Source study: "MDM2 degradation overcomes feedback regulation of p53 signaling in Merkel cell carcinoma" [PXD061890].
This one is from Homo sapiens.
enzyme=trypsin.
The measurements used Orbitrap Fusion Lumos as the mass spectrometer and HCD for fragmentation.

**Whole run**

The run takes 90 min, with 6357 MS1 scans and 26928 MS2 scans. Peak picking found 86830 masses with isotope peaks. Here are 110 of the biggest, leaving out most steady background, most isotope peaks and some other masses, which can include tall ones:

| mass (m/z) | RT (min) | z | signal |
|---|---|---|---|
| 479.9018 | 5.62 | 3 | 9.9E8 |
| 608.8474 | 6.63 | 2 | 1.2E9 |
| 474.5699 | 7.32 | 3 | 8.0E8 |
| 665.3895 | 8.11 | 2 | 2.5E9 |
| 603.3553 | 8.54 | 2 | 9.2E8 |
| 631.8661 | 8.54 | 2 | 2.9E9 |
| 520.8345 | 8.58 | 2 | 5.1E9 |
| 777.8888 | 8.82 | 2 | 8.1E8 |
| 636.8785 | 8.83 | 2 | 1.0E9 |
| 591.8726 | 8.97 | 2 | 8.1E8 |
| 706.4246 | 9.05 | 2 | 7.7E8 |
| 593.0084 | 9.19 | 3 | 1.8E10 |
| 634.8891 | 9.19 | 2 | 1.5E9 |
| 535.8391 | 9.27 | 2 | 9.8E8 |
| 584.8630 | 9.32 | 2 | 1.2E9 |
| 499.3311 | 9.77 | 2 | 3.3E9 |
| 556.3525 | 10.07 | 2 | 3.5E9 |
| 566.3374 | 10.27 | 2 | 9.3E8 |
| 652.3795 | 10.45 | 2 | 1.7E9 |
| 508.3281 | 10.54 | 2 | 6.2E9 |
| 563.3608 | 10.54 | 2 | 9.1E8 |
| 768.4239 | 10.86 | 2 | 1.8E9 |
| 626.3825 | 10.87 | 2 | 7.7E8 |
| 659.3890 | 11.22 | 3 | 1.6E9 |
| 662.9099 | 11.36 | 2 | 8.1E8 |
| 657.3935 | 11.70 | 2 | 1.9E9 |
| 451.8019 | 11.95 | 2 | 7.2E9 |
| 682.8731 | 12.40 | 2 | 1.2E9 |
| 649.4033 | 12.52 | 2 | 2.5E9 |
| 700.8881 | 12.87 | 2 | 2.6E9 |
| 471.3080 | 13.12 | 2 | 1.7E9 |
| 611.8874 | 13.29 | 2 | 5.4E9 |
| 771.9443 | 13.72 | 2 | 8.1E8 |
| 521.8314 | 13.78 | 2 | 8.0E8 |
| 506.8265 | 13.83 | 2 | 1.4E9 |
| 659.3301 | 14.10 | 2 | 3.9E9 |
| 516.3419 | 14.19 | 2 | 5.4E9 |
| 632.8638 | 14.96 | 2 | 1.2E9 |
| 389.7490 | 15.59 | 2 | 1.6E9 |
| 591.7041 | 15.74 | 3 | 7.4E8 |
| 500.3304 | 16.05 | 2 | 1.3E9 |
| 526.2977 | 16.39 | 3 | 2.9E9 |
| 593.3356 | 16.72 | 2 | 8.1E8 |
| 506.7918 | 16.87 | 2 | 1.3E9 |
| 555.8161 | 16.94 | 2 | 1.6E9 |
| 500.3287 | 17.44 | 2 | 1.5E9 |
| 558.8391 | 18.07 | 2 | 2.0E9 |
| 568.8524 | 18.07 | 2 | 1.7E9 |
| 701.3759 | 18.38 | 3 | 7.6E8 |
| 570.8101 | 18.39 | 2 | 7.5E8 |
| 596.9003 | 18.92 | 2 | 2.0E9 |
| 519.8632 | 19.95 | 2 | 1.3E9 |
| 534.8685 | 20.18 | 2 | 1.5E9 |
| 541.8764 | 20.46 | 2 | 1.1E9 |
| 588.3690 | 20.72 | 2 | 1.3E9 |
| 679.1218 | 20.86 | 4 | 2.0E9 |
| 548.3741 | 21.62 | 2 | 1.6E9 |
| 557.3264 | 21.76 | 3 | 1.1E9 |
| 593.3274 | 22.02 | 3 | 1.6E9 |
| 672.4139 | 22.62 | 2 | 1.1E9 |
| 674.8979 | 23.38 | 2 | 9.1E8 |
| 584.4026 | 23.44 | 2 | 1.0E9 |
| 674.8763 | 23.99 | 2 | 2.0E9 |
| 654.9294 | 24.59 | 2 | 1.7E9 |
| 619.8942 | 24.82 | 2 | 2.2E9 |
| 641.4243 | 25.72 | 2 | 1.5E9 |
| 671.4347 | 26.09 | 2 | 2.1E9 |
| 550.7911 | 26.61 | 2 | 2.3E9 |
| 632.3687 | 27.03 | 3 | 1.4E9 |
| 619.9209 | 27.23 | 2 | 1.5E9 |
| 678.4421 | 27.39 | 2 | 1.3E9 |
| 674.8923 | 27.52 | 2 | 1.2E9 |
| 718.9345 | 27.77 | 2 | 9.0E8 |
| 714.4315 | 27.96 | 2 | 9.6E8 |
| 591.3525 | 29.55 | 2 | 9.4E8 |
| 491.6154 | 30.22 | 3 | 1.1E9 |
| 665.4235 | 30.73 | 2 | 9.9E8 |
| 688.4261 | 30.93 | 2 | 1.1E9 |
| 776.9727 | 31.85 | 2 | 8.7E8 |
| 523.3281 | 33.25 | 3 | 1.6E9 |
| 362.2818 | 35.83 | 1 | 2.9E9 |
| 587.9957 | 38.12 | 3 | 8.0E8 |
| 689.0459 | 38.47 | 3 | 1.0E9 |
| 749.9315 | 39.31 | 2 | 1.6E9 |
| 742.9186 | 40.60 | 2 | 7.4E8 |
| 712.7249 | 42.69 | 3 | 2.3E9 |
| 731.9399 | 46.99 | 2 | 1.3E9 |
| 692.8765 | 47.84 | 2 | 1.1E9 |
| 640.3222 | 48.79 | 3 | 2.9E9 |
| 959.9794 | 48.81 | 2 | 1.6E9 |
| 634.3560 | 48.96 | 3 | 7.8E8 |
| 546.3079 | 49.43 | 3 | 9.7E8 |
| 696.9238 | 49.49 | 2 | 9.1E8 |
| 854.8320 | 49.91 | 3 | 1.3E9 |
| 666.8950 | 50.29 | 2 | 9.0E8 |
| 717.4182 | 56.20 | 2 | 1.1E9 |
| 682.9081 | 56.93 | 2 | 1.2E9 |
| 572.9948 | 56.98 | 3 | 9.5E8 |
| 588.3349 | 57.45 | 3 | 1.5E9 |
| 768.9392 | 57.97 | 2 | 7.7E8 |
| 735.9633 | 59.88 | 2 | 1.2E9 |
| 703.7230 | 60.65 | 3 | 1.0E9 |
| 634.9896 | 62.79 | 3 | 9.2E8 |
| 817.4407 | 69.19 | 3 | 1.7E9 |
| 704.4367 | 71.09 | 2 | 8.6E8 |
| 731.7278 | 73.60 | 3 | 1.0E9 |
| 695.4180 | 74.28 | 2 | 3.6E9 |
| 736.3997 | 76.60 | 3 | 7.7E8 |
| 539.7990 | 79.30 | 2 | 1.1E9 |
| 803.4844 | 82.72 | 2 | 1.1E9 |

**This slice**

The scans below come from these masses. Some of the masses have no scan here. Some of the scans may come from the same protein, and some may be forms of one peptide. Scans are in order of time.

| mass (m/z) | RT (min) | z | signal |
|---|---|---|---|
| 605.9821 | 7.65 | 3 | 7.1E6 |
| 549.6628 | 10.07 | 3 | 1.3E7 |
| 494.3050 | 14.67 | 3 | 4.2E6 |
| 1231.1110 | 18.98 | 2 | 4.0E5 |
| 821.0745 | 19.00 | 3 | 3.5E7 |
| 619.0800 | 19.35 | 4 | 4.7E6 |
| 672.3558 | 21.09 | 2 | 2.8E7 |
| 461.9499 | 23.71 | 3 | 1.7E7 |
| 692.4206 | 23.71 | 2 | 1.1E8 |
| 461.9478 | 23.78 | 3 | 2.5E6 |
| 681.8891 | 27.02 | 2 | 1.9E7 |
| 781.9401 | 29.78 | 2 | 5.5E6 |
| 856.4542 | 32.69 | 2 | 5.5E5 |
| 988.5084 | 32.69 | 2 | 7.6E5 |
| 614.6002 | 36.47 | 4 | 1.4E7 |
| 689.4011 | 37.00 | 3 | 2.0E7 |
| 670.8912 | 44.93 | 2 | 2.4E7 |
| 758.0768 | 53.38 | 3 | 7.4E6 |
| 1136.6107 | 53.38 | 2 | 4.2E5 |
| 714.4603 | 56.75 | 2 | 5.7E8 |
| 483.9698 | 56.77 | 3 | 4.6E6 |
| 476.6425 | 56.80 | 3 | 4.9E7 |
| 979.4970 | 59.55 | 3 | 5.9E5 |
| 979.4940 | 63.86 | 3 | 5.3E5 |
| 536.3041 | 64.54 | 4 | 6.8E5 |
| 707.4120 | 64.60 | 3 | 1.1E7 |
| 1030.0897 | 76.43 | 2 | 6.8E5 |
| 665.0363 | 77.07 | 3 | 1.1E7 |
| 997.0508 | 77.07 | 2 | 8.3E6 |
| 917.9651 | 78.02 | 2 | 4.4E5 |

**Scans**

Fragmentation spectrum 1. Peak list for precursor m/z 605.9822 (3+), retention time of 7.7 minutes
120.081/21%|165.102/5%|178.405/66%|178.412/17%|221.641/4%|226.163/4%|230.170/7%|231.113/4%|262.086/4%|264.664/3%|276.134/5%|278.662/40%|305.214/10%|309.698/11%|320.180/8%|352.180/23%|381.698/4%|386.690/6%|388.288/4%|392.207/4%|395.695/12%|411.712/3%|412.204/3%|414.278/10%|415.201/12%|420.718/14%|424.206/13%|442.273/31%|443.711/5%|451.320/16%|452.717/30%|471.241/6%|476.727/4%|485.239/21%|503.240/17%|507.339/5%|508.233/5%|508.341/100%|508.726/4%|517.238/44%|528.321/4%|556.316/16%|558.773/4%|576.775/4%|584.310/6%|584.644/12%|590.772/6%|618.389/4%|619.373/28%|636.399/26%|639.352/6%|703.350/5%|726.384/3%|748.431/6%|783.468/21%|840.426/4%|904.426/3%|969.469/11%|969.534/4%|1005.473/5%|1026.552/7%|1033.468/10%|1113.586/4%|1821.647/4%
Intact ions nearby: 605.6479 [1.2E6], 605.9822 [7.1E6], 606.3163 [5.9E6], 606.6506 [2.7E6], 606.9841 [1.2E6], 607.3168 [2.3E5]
Putative peptide: (tmtpro)-HNM(ox)SGGEFQGK(tmtpro)
Match probability: 99%
Protein: Mediator of RNA polymerase II transcription subunit 1 (MED1, Q15648)
Peaks accounted for: 120.081 immonium F, 221.641 b1++, 226.163 y1++, 262.086 int NM(ox), 276.134 int FQ, 278.662 b2++, 305.214 tag ion, 352.180 b3++, 386.690 b4-H2O++, 395.695 b4++, 414.278 a1, 415.201 b5-H2O++, 424.206 b5++, 442.273 b1, 443.711 b6-H2O++, 451.320 y1, 452.717 b6++, 508.233 b7-H2O++, 508.341 y2, 508.726 b7-NH3++, 517.238 b7++, 528.321 a2, 556.316 b2, 590.772 b8++, 618.389 y3-H2O, 619.373 y3-NH3, 636.399 y3, 639.352 b3-CH4SO, 703.350 b3, 726.384 b4-CH4SO, 783.468 y4, 840.426 b6-CH4SO, 904.426 b6, 969.469 b7-CH4SO, 969.534 y6, 1005.473 a7, 1026.552 y7, 1033.468 b7, 1113.586 y8

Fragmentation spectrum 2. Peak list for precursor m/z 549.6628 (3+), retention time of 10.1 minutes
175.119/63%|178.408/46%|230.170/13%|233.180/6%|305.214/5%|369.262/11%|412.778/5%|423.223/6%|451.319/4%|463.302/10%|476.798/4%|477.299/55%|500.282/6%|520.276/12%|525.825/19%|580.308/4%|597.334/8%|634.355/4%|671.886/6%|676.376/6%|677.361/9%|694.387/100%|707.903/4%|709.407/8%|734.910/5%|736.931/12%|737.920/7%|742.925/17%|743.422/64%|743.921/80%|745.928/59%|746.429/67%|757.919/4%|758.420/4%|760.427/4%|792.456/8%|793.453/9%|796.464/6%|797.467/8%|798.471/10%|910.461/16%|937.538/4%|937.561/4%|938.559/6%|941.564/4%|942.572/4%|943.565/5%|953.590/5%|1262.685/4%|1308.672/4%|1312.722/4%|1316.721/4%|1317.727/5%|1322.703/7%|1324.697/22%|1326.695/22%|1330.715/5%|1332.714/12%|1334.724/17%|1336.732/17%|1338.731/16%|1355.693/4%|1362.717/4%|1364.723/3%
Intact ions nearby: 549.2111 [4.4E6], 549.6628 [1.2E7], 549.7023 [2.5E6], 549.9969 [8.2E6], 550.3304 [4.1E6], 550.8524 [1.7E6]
Putative peptide: (tmtpro)-K(tmtpro)SEPPPLDR
Match probability: 99%
Protein: Large ribosomal subunit protein mL37 (MRPL37, Q9BZE1)
Peaks accounted for: 175.119 y1, 305.214 tag ion, 369.262 b1++, 412.778 b2++, 423.223 int PPLD, 477.299 b3++, 500.282 y4, 520.276 int PPPLD, 525.825 b4++, 580.308 y5-NH3, 597.334 y5, 676.376 y6-H2O, 677.361 y6-NH3, 694.387 y6, 736.931 b8++, 910.461 y8, 953.590 b3

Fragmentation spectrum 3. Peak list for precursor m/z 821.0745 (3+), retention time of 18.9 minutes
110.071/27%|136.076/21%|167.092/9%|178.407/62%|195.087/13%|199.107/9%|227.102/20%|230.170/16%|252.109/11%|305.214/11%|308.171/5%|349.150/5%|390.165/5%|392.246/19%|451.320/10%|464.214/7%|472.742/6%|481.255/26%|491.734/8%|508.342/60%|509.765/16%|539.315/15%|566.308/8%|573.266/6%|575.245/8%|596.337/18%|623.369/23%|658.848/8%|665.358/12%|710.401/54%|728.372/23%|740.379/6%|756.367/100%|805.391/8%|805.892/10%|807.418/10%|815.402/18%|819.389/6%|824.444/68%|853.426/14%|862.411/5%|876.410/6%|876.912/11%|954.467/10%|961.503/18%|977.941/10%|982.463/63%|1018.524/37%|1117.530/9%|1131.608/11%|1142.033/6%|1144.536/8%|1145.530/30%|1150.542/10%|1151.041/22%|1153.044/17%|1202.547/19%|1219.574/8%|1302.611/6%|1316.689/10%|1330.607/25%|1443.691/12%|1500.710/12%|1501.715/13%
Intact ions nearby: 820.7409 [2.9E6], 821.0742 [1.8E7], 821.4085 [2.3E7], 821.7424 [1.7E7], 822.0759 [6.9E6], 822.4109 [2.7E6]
Putative peptide: (tmtpro)-SFGC(cam)PEYGQLGHNSDGK(tmtpro)
Match probability: 99%
Protein: Protein RCC2 (RCC2, Q9P258)
Peaks accounted for: 110.071 immonium H, 136.076 immonium Y, 167.092 int GH-CO, 195.087 int GH, 199.107 int PE-CO, 227.102 int PE, 252.109 int HN, 305.214 tag ion, 308.171 int LGH, 349.150 int YGQ, 390.165 int PEY, 392.246 b1, 451.320 y1, 472.742 y6-NH3++, 481.255 y6++, 508.342 y2, 509.765 y7++, 539.315 b2, 566.308 y8++, 575.245 int PEYGQ, 596.337 b3, 623.369 y3, 658.848 y10++, 710.401 y4, 728.372 a4, 740.379 y11++, 756.367 b4, 807.418 y5-NH3, 815.402 precursor-NH3+++, 819.389 b12++, 824.444 y5, 853.426 b5, 876.410 b13++, 876.912 b13++ isotope, 954.467 a6, 961.503 y6, 982.463 b6, 1018.524 y7, 1117.530 a7, 1131.608 y8, 1145.530 b7, 1202.547 b8, 1302.611 a9, 1316.689 y10, 1330.607 b9, 1443.691 b10, 1500.710 b11, 1501.715 b11 isotope

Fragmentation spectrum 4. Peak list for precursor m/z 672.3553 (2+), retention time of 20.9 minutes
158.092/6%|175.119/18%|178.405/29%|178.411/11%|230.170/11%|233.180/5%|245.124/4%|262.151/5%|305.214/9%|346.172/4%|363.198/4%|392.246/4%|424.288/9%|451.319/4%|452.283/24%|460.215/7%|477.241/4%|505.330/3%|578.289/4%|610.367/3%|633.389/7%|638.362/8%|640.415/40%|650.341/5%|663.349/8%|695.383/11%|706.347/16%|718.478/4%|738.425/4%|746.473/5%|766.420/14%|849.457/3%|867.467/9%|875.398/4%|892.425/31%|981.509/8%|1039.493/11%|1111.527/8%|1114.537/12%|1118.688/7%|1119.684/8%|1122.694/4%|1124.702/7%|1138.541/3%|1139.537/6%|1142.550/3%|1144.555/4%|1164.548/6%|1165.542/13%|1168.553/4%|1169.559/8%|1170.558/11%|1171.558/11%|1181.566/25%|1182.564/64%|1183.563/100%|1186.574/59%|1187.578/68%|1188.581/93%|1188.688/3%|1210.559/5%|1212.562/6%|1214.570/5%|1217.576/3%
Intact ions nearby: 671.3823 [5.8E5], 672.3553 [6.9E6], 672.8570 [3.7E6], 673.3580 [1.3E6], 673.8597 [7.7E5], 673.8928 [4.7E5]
Putative peptide: (tmtpro)-FWGATNTSR
Match probability: 99%
Protein: Protein RCC2 (RCC2, Q9P258)
Peaks accounted for: 158.092 y1-NH3, 175.119 y1, 245.124 y2-NH3, 262.151 y2, 305.214 tag ion, 346.172 y3-NH3, 363.198 y3, 424.288 a1, 452.283 b1, 460.215 y4-NH3, 477.241 y4, 578.289 y5, 610.367 a2, 638.362 b2, 663.349 precursor-H2O++, 695.383 b3, 706.347 y7, 738.425 a4, 766.420 b4, 849.457 b5-H2O, 867.467 b5, 875.398 y8-NH3, 892.425 y8, 981.509 b6

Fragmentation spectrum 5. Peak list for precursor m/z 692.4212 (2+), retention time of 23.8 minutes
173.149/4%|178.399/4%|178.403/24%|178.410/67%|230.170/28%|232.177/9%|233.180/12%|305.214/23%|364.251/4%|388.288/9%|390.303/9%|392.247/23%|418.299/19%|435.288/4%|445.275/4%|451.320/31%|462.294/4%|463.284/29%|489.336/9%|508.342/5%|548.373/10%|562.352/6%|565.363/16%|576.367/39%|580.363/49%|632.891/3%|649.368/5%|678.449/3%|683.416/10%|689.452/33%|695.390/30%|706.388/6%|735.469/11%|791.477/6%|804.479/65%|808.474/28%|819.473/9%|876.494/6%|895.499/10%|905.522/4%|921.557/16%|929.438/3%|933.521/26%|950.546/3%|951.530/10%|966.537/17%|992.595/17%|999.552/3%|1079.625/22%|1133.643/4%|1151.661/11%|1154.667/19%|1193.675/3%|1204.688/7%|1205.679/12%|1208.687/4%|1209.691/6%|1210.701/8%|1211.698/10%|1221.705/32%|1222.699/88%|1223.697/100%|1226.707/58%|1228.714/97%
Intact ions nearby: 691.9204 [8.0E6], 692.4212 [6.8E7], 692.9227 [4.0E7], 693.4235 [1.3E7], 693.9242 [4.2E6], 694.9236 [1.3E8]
Putative peptide: (tmtpro)-SALLDEK(tmtpro)
Match probability: 85%
Other possibilities: anything else (15%)
Peaks accounted for: 305.214 tag ion, 364.251 a1, 392.247 b1, 435.288 a2, 445.275 b2-H2O, 451.320 y1, 463.284 b2, 548.373 a3, 562.352 y2-H2O, 576.367 b3, 580.363 y2, 683.416 precursor-H2O++, 689.452 b4, 695.390 y3, 804.479 b5, 808.474 y4, 905.522 a6, 921.557 y5, 933.521 b6, 992.595 y6
Apparently also in the isolation window: (tmtpro)-LAC(cam)GLGGK(tmtpro) [z=2] - 489.336 b2, 508.342 y2, 565.363 y3, 649.368 b3, 678.449 y4, 706.388 b4, 735.469 y5, 819.473 b5, 876.494 b6, 895.499 y6, 966.537 y7

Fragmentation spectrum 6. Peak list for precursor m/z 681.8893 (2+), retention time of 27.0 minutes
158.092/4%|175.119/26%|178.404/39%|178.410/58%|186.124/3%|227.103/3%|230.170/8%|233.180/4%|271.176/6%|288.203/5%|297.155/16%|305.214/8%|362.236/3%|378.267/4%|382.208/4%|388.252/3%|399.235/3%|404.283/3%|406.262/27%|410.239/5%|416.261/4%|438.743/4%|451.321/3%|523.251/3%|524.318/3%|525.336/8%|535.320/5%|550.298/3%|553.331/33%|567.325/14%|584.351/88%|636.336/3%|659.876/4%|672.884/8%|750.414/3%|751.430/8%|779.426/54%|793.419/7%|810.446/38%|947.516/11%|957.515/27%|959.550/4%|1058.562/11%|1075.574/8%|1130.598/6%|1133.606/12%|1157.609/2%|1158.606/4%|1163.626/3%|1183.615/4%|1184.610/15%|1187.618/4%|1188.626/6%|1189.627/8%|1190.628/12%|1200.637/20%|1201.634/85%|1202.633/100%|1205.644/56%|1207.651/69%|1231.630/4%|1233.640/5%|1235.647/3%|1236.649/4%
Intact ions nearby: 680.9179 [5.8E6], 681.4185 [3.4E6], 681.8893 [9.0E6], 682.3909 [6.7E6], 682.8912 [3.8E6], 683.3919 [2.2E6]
Putative peptide: (tmtpro)-TFPEPAQLR
Match probability: 99%
Protein: Zinc finger protein 579 (ZNF579, Q8NAF0)
Peaks accounted for: 158.092 y1-NH3, 175.119 y1, 271.176 y2-NH3, 288.203 y2, 297.155 int PAQ, 305.214 tag ion, 378.267 a1, 399.235 y3-NH3, 406.262 b1, 410.239 int PAQL, 416.261 y3, 523.251 int PEPAQ, 525.336 a2, 535.320 b2-H2O, 553.331 b2, 567.325 y5-NH3, 584.351 y5, 636.336 int PEPAQL, 672.884 precursor-H2O++, 751.430 a4, 779.426 b4, 793.419 y7-NH3, 810.446 y7, 947.516 b6, 957.515 y8, 1075.574 b7

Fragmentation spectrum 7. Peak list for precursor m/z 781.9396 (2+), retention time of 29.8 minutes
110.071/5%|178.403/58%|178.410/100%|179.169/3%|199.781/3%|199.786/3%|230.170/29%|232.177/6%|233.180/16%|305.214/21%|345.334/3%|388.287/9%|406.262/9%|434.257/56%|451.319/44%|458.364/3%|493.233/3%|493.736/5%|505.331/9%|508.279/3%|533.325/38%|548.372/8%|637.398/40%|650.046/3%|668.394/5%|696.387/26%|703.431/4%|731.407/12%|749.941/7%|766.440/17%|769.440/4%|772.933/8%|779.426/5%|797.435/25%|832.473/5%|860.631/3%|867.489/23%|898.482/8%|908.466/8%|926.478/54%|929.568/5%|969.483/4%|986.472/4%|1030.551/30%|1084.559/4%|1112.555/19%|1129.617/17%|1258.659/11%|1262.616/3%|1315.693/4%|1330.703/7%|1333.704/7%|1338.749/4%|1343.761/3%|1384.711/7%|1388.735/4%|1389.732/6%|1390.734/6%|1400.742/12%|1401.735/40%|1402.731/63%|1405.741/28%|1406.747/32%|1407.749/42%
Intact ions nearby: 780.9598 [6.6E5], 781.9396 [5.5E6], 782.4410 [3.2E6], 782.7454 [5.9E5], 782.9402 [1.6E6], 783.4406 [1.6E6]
Putative peptide: (tmtpro)-EVYTEWK(tmtpro)
Match probability: 99%
Protein: Transcription elongation factor A N-terminal and central domain-containing protein 2 (TCEANC2, Q96MN5)
Peaks accounted for: 305.214 tag ion, 406.262 a1, 434.257 b1, 451.319 y1, 505.331 a2, 533.325 b2, 637.398 y2, 668.394 a3, 696.387 b3, 766.440 y3, 769.440 a4, 772.933 precursor-H2O++, 779.426 b4-H2O, 797.435 b4, 867.489 y4, 898.482 a5, 908.466 b5-H2O, 926.478 b5, 1030.551 y5, 1084.559 a6, 1112.555 b6, 1129.617 y6

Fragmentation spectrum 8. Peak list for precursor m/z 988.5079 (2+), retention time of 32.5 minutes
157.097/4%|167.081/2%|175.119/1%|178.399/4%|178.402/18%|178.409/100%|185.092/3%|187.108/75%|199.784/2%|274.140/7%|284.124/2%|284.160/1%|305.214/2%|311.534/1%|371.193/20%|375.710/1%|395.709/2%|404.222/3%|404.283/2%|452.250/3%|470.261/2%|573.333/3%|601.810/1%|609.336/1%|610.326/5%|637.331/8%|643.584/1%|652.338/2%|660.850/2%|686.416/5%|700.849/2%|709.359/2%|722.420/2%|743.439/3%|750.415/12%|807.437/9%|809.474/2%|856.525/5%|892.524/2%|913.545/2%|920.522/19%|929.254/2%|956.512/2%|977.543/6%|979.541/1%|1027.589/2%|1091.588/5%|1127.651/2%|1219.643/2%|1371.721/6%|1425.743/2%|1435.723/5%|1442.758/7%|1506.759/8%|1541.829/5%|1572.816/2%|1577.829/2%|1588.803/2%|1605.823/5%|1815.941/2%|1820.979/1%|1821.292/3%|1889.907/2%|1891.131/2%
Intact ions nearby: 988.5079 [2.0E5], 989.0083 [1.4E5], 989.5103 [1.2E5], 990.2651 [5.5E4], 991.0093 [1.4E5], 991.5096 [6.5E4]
Putative peptide: (tmtpro)-M(ox)GQLGLGNQTDAVPSPA
Match probability: 99%
Protein: Protein RCC2 (RCC2, Q9P258)
Peaks accounted for: 157.097 int PS-CO, 167.081 int PS-H2O, 185.092 int PS, 187.108 y2, 274.140 y3, 284.160 int VPS, 305.214 tag ion, 371.193 y4, 452.250 b1, 470.261 y5, 573.333 b3-CH4SO, 609.336 a3, 637.331 b3, 686.416 b4-CH4SO, 722.420 a4, 743.439 b5-CH4SO, 750.415 b4, 807.437 b5, 856.525 b6-CH4SO, 892.524 a6, 913.545 b7-CH4SO, 920.522 b6, 956.512 precursor-CH4SO++, 977.543 b7, 1027.589 b8-CH4SO, 1091.588 b8, 1219.643 b9, 1371.721 b11-CH4SO, 1435.723 b11, 1442.758 b12-CH4SO, 1506.759 b12, 1541.829 b13-CH4SO, 1577.829 a13, 1588.803 b13-NH3, 1605.823 b13

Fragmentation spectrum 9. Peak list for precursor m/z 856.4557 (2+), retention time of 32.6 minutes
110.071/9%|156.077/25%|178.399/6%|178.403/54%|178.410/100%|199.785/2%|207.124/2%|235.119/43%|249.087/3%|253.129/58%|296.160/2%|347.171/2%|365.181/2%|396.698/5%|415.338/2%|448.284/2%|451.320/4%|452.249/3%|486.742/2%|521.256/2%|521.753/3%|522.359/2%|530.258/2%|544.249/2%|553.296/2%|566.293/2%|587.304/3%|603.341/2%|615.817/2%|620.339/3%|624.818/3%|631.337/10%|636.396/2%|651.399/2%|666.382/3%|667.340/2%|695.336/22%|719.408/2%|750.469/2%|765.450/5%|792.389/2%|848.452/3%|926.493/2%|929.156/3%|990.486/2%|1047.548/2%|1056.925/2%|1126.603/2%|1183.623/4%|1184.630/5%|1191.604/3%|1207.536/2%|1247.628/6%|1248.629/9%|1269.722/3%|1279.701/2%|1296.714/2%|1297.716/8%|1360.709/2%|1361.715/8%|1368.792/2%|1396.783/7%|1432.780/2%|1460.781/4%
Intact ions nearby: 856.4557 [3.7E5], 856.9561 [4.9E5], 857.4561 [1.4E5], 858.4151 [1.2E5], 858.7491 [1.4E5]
Putative peptide: (tmtpro)-M(ox)NEPPTSLGLVPH
Match probability: 99%
Protein: Ubiquitin-like modifier-activating enzyme ATG7 (ATG7, O95352)
Peaks accounted for: 110.071 immonium H, 156.077 y1, 235.119 y2-H2O, 253.129 y2, 296.160 int PPT, 452.249 b1, 553.296 int PPTSLG, 566.293 b2, 631.337 b3-CH4SO, 667.340 a3, 695.336 b3, 792.389 b4, 926.493 b6-CH4SO, 990.486 b6, 1126.603 b8-CH4SO, 1183.623 b9-CH4SO, 1184.630 b9-CH4SO isotope, 1247.628 b9, 1296.714 b10-CH4SO, 1360.709 b10

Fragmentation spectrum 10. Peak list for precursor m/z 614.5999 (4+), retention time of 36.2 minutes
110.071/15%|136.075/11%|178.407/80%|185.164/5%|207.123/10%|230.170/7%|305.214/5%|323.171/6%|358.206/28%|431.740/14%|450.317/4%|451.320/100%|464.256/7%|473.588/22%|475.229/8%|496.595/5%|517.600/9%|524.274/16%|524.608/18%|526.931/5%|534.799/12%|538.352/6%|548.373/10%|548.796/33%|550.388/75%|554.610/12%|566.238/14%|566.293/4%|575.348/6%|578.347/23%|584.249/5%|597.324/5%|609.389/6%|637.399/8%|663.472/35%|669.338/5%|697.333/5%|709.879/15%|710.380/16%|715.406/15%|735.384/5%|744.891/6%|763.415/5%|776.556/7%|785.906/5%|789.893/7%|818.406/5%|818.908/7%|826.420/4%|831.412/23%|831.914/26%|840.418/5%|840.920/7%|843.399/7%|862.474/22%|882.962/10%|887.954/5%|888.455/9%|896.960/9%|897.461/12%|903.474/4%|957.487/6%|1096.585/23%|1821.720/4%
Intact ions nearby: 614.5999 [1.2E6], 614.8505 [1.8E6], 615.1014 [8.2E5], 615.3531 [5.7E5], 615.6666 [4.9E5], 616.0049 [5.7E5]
Putative peptide: (tmtpro)-TTAHFPHPPQC(cam)TLLVK(tmtpro)
Match probability: 99%
Protein: ER membrane protein complex subunit 1 (EMC1, Q8N766)
Peaks accounted for: 110.071 immonium H, 305.214 tag ion, 323.171 int PPQ, 358.206 b4++, 431.740 b5++, 451.320 y1, 473.588 b10+++, 526.931 b11+++, 548.796 b7++, 550.388 y2, 578.347 b3, 584.249 int PPQC(cam)T, 597.324 b8++, 663.472 y3, 697.333 int PPQC(cam)TL, 709.879 b10++, 710.380 b10++ isotope, 715.406 b4, 776.556 y4, 789.893 b11++, 831.412 b12-H2O++, 831.914 b12-H2O++ isotope, 840.418 b12++, 840.920 b12++ isotope, 862.474 b5, 887.954 b13-H2O++, 888.455 b13-NH3++, 896.960 b13++, 897.461 b13++ isotope, 1096.585 b7

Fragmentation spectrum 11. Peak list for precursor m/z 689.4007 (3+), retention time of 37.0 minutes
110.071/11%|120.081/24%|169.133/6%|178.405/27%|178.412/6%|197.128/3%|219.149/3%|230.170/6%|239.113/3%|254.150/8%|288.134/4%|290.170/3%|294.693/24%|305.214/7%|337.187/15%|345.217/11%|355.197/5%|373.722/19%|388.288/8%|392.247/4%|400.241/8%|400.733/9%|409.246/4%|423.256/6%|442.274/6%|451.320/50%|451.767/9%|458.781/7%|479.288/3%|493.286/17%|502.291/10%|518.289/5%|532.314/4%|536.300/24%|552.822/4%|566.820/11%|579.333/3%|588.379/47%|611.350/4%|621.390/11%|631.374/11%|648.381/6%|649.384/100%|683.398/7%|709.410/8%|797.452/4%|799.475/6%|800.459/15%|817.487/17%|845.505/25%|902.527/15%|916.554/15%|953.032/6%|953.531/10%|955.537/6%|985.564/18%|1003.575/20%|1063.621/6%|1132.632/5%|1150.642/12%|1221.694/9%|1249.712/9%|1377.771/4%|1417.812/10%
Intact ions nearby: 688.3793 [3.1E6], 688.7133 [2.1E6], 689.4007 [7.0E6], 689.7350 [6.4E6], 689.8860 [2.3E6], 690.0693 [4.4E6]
Putative peptide: (tmtpro)-SGSLPVGTFVQTHK(tmtpro)
Match probability: 99%
Protein: Transcription elongation factor A N-terminal and central domain-containing protein 2 (TCEANC2, Q96MN5)
Peaks accounted for: 110.071 immonium H, 120.081 immonium F, 169.133 int PV-CO, 197.128 int PV, 239.113 int TH, 254.150 int PVG, 294.693 y2++, 305.214 tag ion, 345.217 y3++, 355.197 int GSLP, 392.247 b1, 400.241 y4-H2O++, 400.733 y4-NH3++, 409.246 y4++, 451.320 y1, 458.781 y5++, 518.289 b3-H2O, 532.314 y6++, 536.300 b3, 588.379 y2, 611.350 y8++, 621.390 a4, 631.374 b4-H2O, 649.384 b4, 683.398 precursor-H2O+++, 709.410 y10++, 799.475 y4-H2O, 800.459 y4-NH3, 817.487 y4, 845.505 b6, 902.527 b7, 916.554 y5, 985.564 b8-H2O, 1003.575 b8, 1063.621 y6, 1132.632 b9-H2O, 1150.642 b9, 1221.694 y8, 1249.712 b10, 1377.771 b11, 1417.812 y10

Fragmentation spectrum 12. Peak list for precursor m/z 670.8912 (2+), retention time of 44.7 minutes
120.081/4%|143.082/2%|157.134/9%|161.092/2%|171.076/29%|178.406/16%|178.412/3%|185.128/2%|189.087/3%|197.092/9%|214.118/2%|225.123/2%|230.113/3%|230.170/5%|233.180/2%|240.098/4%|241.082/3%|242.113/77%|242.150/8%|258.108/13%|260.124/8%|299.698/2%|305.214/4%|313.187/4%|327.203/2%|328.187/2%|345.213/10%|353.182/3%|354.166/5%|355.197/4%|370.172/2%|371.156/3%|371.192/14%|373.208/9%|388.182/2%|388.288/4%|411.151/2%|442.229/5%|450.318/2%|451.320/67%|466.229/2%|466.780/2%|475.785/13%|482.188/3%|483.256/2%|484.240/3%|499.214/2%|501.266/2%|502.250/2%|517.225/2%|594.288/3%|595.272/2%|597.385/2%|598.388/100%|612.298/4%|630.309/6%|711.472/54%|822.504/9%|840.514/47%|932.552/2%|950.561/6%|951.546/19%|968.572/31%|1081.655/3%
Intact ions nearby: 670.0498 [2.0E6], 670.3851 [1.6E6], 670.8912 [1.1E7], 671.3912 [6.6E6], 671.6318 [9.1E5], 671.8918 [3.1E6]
Putative peptide: unassigned

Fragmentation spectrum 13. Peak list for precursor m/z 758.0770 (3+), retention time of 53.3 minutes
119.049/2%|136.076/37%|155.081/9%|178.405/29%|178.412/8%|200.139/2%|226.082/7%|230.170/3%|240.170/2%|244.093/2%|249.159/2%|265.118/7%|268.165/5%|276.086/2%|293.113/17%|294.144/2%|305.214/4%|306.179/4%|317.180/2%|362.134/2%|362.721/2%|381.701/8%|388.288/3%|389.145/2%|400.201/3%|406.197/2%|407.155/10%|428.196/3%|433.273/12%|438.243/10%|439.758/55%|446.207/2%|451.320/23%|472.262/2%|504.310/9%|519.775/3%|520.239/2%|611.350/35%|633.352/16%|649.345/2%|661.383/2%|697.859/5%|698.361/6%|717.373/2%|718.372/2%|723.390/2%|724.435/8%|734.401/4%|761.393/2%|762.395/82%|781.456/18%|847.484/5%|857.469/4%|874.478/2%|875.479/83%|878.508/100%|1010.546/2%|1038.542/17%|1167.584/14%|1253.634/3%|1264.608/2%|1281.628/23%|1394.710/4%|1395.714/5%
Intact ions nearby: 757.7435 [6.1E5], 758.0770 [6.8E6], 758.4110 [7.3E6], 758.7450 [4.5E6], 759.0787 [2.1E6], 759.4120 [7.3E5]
Putative peptide: (tmtpro)-QAEEIYENIPGLC(cam)K(tmtpro)
Match probability: 99%
Protein: Ran-binding protein 6 (RANBP6, O60518)
Peaks accounted for: 136.076 immonium Y, 155.081 int PG, 226.082 int EN-H2O, 244.093 int EN, 265.118 int YE-CO, 268.165 int IPG, 293.113 int YE, 305.214 tag ion, 306.179 y2++, 362.721 y3++, 389.145 int YEN-H2O, 406.197 int EIY, 407.155 int YEN, 428.196 int PGLC(cam), 433.273 b1, 439.758 y5++, 451.320 y1, 504.310 b2, 520.239 int IYEN, 611.350 y2, 633.352 b3, 724.435 y3, 734.401 a4, 762.395 b4, 781.456 y4, 847.484 a5, 857.469 b5-H2O, 875.479 b5, 878.508 y5, 1010.546 a6, 1038.542 b6, 1167.584 b7, 1253.634 a8, 1264.608 b8-NH3, 1281.628 b8, 1394.710 b9, 1395.714 b9 isotope

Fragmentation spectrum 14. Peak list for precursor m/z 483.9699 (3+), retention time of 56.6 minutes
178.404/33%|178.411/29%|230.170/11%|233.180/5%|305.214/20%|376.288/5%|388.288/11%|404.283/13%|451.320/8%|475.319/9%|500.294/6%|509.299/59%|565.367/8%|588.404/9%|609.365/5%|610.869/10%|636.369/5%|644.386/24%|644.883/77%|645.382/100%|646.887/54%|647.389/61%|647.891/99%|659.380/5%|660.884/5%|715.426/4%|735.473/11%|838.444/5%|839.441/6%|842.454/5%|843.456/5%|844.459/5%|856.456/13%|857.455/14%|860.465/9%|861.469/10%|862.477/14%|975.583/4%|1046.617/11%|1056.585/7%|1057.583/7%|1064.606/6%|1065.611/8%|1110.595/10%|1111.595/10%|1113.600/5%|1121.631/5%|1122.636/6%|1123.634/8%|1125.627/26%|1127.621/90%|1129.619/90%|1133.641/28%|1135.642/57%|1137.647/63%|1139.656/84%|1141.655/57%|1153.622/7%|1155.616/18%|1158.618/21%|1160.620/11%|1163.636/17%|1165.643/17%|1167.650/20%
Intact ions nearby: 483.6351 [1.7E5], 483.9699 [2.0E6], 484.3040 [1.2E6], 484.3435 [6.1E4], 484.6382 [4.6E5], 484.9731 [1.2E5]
Putative peptide: (tmtpro)-VAIFIEK(tmtpro) and a sodium ion in place of a proton (+21.982 Da), position not fixed by the fragments
Match probability: 40%
Other possibilities: anything else (60%)
Protein: Protein RCC2 (RCC2, Q9P258), if the peptide is right
Peaks accounted for: 305.214 tag ion, 376.288 a1, 404.283 b1, 451.320 y1, 475.319 b2, 588.404 b3, 715.426 y3, 735.473 b4, 975.583 y5, 1046.617 y6

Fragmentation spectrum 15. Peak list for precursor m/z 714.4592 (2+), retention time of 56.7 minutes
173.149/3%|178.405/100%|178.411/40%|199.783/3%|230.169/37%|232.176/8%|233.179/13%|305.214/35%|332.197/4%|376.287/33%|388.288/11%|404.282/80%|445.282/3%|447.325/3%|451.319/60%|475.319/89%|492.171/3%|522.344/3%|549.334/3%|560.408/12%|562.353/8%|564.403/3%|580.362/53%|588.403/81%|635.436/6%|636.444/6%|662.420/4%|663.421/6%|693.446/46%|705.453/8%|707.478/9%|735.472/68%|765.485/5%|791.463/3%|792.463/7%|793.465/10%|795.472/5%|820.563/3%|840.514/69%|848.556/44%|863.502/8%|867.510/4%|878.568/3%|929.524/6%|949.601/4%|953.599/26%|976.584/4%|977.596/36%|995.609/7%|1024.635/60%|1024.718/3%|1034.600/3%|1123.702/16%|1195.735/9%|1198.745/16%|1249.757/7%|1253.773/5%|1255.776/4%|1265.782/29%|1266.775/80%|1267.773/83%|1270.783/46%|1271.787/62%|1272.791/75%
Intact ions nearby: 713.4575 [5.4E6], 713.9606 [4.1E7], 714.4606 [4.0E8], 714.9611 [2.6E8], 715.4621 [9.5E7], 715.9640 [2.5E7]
Putative peptide: (tmtpro)-VAIFIEK(tmtpro)
Match probability: 99%
Protein: Protein RCC2 (RCC2, Q9P258)
Peaks accounted for: 305.214 tag ion, 332.197 int AIF, 376.287 a1, 404.282 b1, 445.282 int AIFI, 447.325 a2, 451.319 y1, 475.319 b2, 560.408 a3, 562.353 y2-H2O, 580.362 y2, 588.403 b3, 693.446 y3, 705.453 precursor-H2O++, 707.478 a4, 735.472 b4, 820.563 a5, 840.514 y4, 848.556 b5, 949.601 a6, 953.599 y5, 977.596 b6, 1024.635 y6

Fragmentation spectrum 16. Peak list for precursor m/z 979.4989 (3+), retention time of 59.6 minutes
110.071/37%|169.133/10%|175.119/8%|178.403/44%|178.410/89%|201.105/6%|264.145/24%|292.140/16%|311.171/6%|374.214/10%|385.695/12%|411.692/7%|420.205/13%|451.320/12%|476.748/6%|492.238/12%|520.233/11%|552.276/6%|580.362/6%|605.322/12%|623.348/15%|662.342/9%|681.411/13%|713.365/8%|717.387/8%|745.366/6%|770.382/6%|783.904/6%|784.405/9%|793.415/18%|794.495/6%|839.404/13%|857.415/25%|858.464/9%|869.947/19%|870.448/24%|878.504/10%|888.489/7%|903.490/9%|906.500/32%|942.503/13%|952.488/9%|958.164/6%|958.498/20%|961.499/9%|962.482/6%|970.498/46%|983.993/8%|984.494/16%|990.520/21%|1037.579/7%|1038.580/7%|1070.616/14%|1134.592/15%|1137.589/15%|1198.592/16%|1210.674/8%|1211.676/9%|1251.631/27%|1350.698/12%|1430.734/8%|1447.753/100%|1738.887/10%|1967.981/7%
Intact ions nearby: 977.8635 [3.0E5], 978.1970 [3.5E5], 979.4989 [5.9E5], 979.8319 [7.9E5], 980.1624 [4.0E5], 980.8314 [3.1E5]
Putative peptide: (tmtpro)-GFNM(ox)SIPMPGHPVNFSSVTLEQAR
Match probability: 99%
Protein: Ubiquitin-like modifier-activating enzyme ATG7 (ATG7, O95352)
Peaks accounted for: 110.071 immonium H, 175.119 y1, 292.140 int PGH, 311.171 int PVN, 374.214 y3, 520.233 int PMPGH, 623.348 b3, 717.387 y6, 745.366 b11++, 770.382 b4, 783.904 y14-H2O++, 784.405 y14-H2O++ isotope, 793.415 b5-CH4SO, 839.404 b5-H2O, 857.415 b5, 869.947 y16++, 870.448 y16++ isotope, 903.490 y8, 906.500 b6-CH4SO, 942.503 a6, 952.488 b6-H2O, 958.164 precursor-CH4SO+++, 970.498 b6, 983.993 y18++, 984.494 y18++ isotope, 990.520 y9, 1134.592 b8-CH4SO, 1137.589 y10, 1198.592 b8, 1251.631 y11, 1350.698 y12, 1430.734 y13-NH3, 1447.753 y13, 1738.887 y16

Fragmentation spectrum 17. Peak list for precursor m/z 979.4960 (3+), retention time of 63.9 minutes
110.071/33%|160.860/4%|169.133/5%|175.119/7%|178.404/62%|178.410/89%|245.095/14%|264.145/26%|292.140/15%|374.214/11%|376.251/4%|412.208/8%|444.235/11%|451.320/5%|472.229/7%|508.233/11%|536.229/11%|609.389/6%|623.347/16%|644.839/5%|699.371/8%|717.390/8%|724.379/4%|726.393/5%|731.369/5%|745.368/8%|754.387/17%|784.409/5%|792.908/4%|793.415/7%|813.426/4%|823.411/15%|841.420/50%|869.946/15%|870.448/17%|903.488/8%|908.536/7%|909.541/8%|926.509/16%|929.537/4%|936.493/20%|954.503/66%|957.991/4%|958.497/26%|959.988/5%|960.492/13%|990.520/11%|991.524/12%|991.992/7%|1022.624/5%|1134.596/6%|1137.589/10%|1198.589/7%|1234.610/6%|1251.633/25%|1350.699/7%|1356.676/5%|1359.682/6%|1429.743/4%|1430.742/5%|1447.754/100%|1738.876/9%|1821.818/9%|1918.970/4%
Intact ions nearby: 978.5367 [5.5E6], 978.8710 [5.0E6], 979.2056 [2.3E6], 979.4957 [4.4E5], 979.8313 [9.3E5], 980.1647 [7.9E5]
Same precursor as scan 16, but 4 min later. A modification may sit on another residue here, which would move the fragments between the two sites. Recurring here: that scan's y8, y9, y10, y11, y12, y13, y16 and y16++.
Putative peptide: (tmtpro)-GFNMSIPM(ox)PGHPVNFSSVTLEQAR
Match probability: 99%
Protein: Ubiquitin-like modifier-activating enzyme ATG7 (ATG7, O95352)
Peaks accounted for: 110.071 immonium H, 175.119 y1, 245.095 int PM(ox), 292.140 int PGH, 374.214 y3, 536.229 int PM(ox)PGH, 623.347 b3, 717.390 y6, 724.379 y13++, 726.393 a4, 745.368 b11++, 754.387 b4, 792.908 y14++, 793.415 y14++ isotope, 813.426 a5, 823.411 b5-H2O, 841.420 b5, 869.946 y16++, 870.448 y16++ isotope, 903.488 y8, 926.509 a6, 936.493 b6-H2O, 954.503 b6, 959.988 y18-CH4SO++, 990.520 y9, 991.524 y9 isotope, 991.992 y18++, 1134.596 b8-CH4SO, 1137.589 y10, 1198.589 b8, 1234.610 y11-NH3, 1251.633 y11, 1350.699 y12, 1429.743 y13-H2O, 1430.742 y13-H2O isotope, 1447.754 y13, 1738.876 y16, 1918.970 y18-CH4SO

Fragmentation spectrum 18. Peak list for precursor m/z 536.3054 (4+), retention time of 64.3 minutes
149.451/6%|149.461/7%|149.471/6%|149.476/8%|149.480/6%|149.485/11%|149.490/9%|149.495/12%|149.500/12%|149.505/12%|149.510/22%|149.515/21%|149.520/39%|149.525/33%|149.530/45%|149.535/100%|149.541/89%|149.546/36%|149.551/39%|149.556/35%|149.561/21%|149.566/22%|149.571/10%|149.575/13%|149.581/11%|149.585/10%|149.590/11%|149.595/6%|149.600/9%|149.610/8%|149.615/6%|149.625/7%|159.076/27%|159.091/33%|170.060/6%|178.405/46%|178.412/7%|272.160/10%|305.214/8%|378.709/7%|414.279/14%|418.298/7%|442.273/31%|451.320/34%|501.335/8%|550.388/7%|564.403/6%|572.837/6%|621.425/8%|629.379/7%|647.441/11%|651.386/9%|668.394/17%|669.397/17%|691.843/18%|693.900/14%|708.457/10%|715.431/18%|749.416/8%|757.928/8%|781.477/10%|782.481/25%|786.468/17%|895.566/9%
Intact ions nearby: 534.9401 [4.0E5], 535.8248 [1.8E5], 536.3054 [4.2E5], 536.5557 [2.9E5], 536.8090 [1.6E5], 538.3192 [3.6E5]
Putative peptide: unknown

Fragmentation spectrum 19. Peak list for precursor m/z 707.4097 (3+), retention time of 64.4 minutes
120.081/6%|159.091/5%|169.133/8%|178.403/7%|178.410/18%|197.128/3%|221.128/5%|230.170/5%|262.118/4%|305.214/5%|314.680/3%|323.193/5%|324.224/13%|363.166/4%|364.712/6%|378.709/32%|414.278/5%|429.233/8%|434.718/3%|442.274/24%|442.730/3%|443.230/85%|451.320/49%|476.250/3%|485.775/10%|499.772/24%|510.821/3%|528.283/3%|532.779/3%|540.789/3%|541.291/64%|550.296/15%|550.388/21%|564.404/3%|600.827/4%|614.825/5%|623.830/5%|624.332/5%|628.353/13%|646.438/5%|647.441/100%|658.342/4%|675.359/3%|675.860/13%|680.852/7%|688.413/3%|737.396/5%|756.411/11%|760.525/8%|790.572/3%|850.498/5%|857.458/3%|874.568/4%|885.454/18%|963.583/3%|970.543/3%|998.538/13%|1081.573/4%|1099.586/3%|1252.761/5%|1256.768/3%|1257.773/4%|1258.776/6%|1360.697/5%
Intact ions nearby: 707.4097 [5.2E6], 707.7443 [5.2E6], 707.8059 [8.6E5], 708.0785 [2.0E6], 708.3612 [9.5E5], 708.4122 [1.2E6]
Putative peptide: (tmtpro)-HWQEITFNLPVK(tmtpro)
Match probability: 99%
Protein: Dolichyl pyrophosphate Man9GlcNAc2 alpha-1,3-glucosyltransferase (ALG6, Q9Y672)
Peaks accounted for: 120.081 immonium F, 159.091 immonium W, 169.133 int PV-CO, 197.128 int PV, 262.118 int FN, 305.214 tag ion, 314.680 b2++, 324.224 y3++, 363.166 int TFN, 378.709 b3++, 414.278 a1, 434.718 b4-NH3++, 442.274 b1, 443.230 b4++, 451.320 y1, 476.250 int ITFN, 499.772 b5++, 541.291 b6-H2O++, 550.296 b6++, 550.388 y2, 614.825 b7-H2O++, 623.830 b7++, 624.332 b7++ isotope, 628.353 b2, 647.441 y3, 680.852 b8++, 737.396 b9++, 756.411 b3, 760.525 y4, 857.458 a4, 874.568 y5, 885.454 b4, 970.543 a5, 998.538 b5, 1081.573 b6-H2O, 1099.586 b6, 1360.697 b8

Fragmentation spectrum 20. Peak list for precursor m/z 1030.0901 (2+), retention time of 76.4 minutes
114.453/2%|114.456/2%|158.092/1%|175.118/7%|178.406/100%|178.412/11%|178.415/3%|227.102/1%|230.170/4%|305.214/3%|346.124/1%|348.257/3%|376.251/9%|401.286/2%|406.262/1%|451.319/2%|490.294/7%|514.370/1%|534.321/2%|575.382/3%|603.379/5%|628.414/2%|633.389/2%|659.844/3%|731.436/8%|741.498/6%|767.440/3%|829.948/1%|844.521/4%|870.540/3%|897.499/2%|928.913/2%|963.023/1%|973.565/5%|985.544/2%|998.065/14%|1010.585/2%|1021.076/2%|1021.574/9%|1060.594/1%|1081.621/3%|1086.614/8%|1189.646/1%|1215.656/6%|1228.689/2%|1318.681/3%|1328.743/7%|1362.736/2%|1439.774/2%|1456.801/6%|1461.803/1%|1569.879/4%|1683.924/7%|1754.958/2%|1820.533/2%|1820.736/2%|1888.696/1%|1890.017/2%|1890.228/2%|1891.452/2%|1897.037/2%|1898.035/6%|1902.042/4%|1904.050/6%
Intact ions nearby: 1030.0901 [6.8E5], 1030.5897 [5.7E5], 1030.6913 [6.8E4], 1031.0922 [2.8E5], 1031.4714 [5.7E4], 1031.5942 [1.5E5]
Putative peptide: (tmtpro)-ANLQLESEELNILIR
Match probability: 99%
Protein: Bridge-like lipid transfer protein family member 2 (BLTP2, Q14667)
Peaks accounted for: 158.092 y1-NH3, 175.118 y1, 305.214 tag ion, 346.124 int ESE, 348.257 a1, 376.251 b1, 401.286 y3, 490.294 b2, 514.370 y4, 575.382 a3, 603.379 b3, 628.414 y5, 731.436 b4, 741.498 y6, 844.521 b5, 870.540 y7, 973.565 b6, 1021.076 precursor-H2O++, 1021.574 precursor-NH3++, 1060.594 b7, 1086.614 y9, 1189.646 b8, 1215.656 y10, 1318.681 b9, 1328.743 y11, 1439.774 y12-NH3, 1456.801 y12, 1569.879 y13, 1683.924 y14, 1754.958 b13-NH3

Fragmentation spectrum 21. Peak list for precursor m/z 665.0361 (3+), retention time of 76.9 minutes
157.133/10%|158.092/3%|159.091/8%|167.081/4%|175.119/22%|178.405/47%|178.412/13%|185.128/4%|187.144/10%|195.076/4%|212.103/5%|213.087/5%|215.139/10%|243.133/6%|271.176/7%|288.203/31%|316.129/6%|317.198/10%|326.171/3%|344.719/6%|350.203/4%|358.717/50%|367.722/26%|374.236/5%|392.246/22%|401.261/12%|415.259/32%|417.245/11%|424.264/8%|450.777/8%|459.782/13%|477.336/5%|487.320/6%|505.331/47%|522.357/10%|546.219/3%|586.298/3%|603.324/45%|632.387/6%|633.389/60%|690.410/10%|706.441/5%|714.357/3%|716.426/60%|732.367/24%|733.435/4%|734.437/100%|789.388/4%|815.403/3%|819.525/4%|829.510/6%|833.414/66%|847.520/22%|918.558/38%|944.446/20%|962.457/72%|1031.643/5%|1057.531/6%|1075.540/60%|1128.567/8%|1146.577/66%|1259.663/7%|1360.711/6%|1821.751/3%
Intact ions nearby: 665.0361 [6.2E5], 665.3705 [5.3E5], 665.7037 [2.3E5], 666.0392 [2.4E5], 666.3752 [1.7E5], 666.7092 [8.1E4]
Putative peptide: (tmtpro)-SLQTLALETEWELR
Match probability: 99%
Protein: ER membrane protein complex subunit 1 (EMC1, Q8N766)
Peaks accounted for: 157.133 int LA-CO, 158.092 y1-NH3, 159.091 immonium W, 175.119 y1, 185.128 int LA, 187.144 int TL-CO, 215.139 int TL, 243.133 int LE, 271.176 y2-NH3, 288.203 y2, 316.129 int EW, 392.246 b1, 417.245 y3, 477.336 a2, 487.320 b2-H2O, 505.331 b2, 546.219 int ETEW, 586.298 y4-NH3, 603.324 y4, 633.389 b3, 706.441 a4, 714.357 y5-H2O, 716.426 b4-H2O, 732.367 y5, 734.437 b4, 815.403 y6-H2O, 819.525 a5, 829.510 b5-H2O, 833.414 y6, 847.520 b5, 918.558 b6, 944.446 y7-H2O, 962.457 y7, 1031.643 b7, 1057.531 y8-H2O, 1075.540 y8, 1128.567 y9-H2O, 1146.577 y9, 1259.663 y10, 1360.711 y11

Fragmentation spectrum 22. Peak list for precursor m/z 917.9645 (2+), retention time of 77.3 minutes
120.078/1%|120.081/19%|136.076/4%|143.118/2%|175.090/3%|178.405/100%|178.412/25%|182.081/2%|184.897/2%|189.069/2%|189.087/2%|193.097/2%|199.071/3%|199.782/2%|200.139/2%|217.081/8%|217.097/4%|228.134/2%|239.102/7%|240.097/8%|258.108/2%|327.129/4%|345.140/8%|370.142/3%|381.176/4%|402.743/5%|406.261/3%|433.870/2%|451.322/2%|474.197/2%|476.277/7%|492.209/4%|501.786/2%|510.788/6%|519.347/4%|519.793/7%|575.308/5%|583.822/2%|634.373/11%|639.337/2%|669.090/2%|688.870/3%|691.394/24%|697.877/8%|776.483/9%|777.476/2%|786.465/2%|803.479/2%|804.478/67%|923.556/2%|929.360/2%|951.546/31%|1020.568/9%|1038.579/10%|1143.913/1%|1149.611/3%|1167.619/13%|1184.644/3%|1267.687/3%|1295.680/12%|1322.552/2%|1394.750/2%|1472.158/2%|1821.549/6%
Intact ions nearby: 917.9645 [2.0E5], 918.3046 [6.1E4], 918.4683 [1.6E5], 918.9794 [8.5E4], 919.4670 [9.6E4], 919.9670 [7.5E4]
Putative peptide: (tmtpro)-TLDGIFSEQVAMGY
Match probability: 99%
Protein: Protein RCC2 (RCC2, Q9P258)
Peaks accounted for: 120.081 immonium F, 136.076 immonium Y, 182.081 y1, 189.069 int MG, 189.087 int SE-CO, 199.071 int SE-H2O, 200.139 int QV-CO, 217.081 int SE, 228.134 int QV, 239.102 y2, 240.097 int EQ-H2O, 258.108 int EQ, 327.129 int SEQ-H2O, 345.140 int SEQ, 370.142 y3, 406.261 b1, 492.209 int FSEQ, 519.347 b2, 634.373 b3, 691.394 b4, 776.483 a5, 786.465 b5-H2O, 804.478 b5, 923.556 a6, 951.546 b6, 1020.568 b7-H2O, 1038.579 b7, 1149.611 b8-H2O, 1167.619 b8, 1267.687 a9, 1295.680 b9, 1394.750 b10

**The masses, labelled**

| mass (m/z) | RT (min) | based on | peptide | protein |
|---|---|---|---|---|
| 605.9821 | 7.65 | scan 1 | (tmtpro)-HNM(ox)SGGEFQGK(tmtpro) | MED1 |
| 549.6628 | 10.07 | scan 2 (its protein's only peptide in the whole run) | (tmtpro)-K(tmtpro)SEPPPLDR | MRPL37 (rests on one peptide) |
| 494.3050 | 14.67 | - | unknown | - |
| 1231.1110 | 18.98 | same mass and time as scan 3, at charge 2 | (tmtpro)-SFGC(cam)PEYGQLGHNSDGK(tmtpro) | RCC2 |
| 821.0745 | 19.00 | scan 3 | (tmtpro)-SFGC(cam)PEYGQLGHNSDGK(tmtpro) | RCC2 |
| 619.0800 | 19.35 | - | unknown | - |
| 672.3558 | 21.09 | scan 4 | (tmtpro)-FWGATNTSR | RCC2 |
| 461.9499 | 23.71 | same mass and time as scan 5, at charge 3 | (tmtpro)-SALLDEK(tmtpro) | - |
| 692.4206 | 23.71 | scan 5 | (tmtpro)-SALLDEK(tmtpro) | - |
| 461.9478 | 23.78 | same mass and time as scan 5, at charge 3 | (tmtpro)-SALLDEK(tmtpro) | - |
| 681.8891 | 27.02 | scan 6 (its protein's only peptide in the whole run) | (tmtpro)-TFPEPAQLR | ZNF579 (rests on one peptide) |
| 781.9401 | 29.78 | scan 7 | (tmtpro)-EVYTEWK(tmtpro) | TCEANC2 |
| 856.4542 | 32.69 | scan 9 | (tmtpro)-M(ox)NEPPTSLGLVPH | ATG7 |
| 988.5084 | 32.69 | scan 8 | (tmtpro)-M(ox)GQLGLGNQTDAVPSPA | RCC2 |
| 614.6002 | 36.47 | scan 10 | (tmtpro)-TTAHFPHPPQC(cam)TLLVK(tmtpro) | EMC1 |
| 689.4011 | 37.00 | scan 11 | (tmtpro)-SGSLPVGTFVQTHK(tmtpro) | TCEANC2 |
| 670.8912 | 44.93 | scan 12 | unknown | - |
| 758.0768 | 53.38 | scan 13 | (tmtpro)-QAEEIYENIPGLC(cam)K(tmtpro) | RANBP6 |
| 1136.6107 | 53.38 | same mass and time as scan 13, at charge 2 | (tmtpro)-QAEEIYENIPGLC(cam)K(tmtpro) | RANBP6 |
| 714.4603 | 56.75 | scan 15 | (tmtpro)-VAIFIEK(tmtpro) | RCC2 |
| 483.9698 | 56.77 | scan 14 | (tmtpro)-VAIFIEK(tmtpro) with a sodium ion in place of a proton (+21.982 Da) (unlocalised) (only a guess) | RCC2, if the peptide is right |
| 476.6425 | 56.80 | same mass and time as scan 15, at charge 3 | (tmtpro)-VAIFIEK(tmtpro) | RCC2 |
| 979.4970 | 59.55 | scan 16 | (tmtpro)-GFNM(ox)SIPMPGHPVNFSSVTLEQAR | ATG7 |
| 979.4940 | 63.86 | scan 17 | (tmtpro)-GFNMSIPM(ox)PGHPVNFSSVTLEQAR | ATG7 |
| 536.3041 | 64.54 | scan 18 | unknown | - |
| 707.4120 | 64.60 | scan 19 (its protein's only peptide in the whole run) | (tmtpro)-HWQEITFNLPVK(tmtpro) | ALG6 (rests on one peptide) |
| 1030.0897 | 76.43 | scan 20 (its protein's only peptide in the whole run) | (tmtpro)-ANLQLESEELNILIR | BLTP2 (rests on one peptide) |
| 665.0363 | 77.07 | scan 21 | (tmtpro)-SLQTLALETEWELR | EMC1 |
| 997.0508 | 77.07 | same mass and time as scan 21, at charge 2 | (tmtpro)-SLQTLALETEWELR | EMC1 |
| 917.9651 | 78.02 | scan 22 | (tmtpro)-TLDGIFSEQVAMGY | RCC2 |

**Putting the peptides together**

- Scans 3, 4, 8, 15 and 22: 5 peptides of Protein RCC2 (RCC2, Q9P258). These scans cover residues 231-247, 277-293, 312-318, 407-415 and 480-493 of its 522 residues. Scan 14 may belong here too.
- Scans 7 and 11: 2 peptides of Transcription elongation factor A N-terminal and central domain-containing protein 2 (TCEANC2, Q96MN5). These scans cover residues 102-108 and 194-207 of its 208 residues.
- Scans 9, 16 and 17: 2 peptides of Ubiquitin-like modifier-activating enzyme ATG7 (ATG7, O95352). These scans cover residues 432-455 and 612-624 of its 703 residues.
- Scans 10 and 21: 2 peptides of ER membrane protein complex subunit 1 (EMC1, Q8N766). These scans cover residues 244-257 and 577-592 of its 993 residues.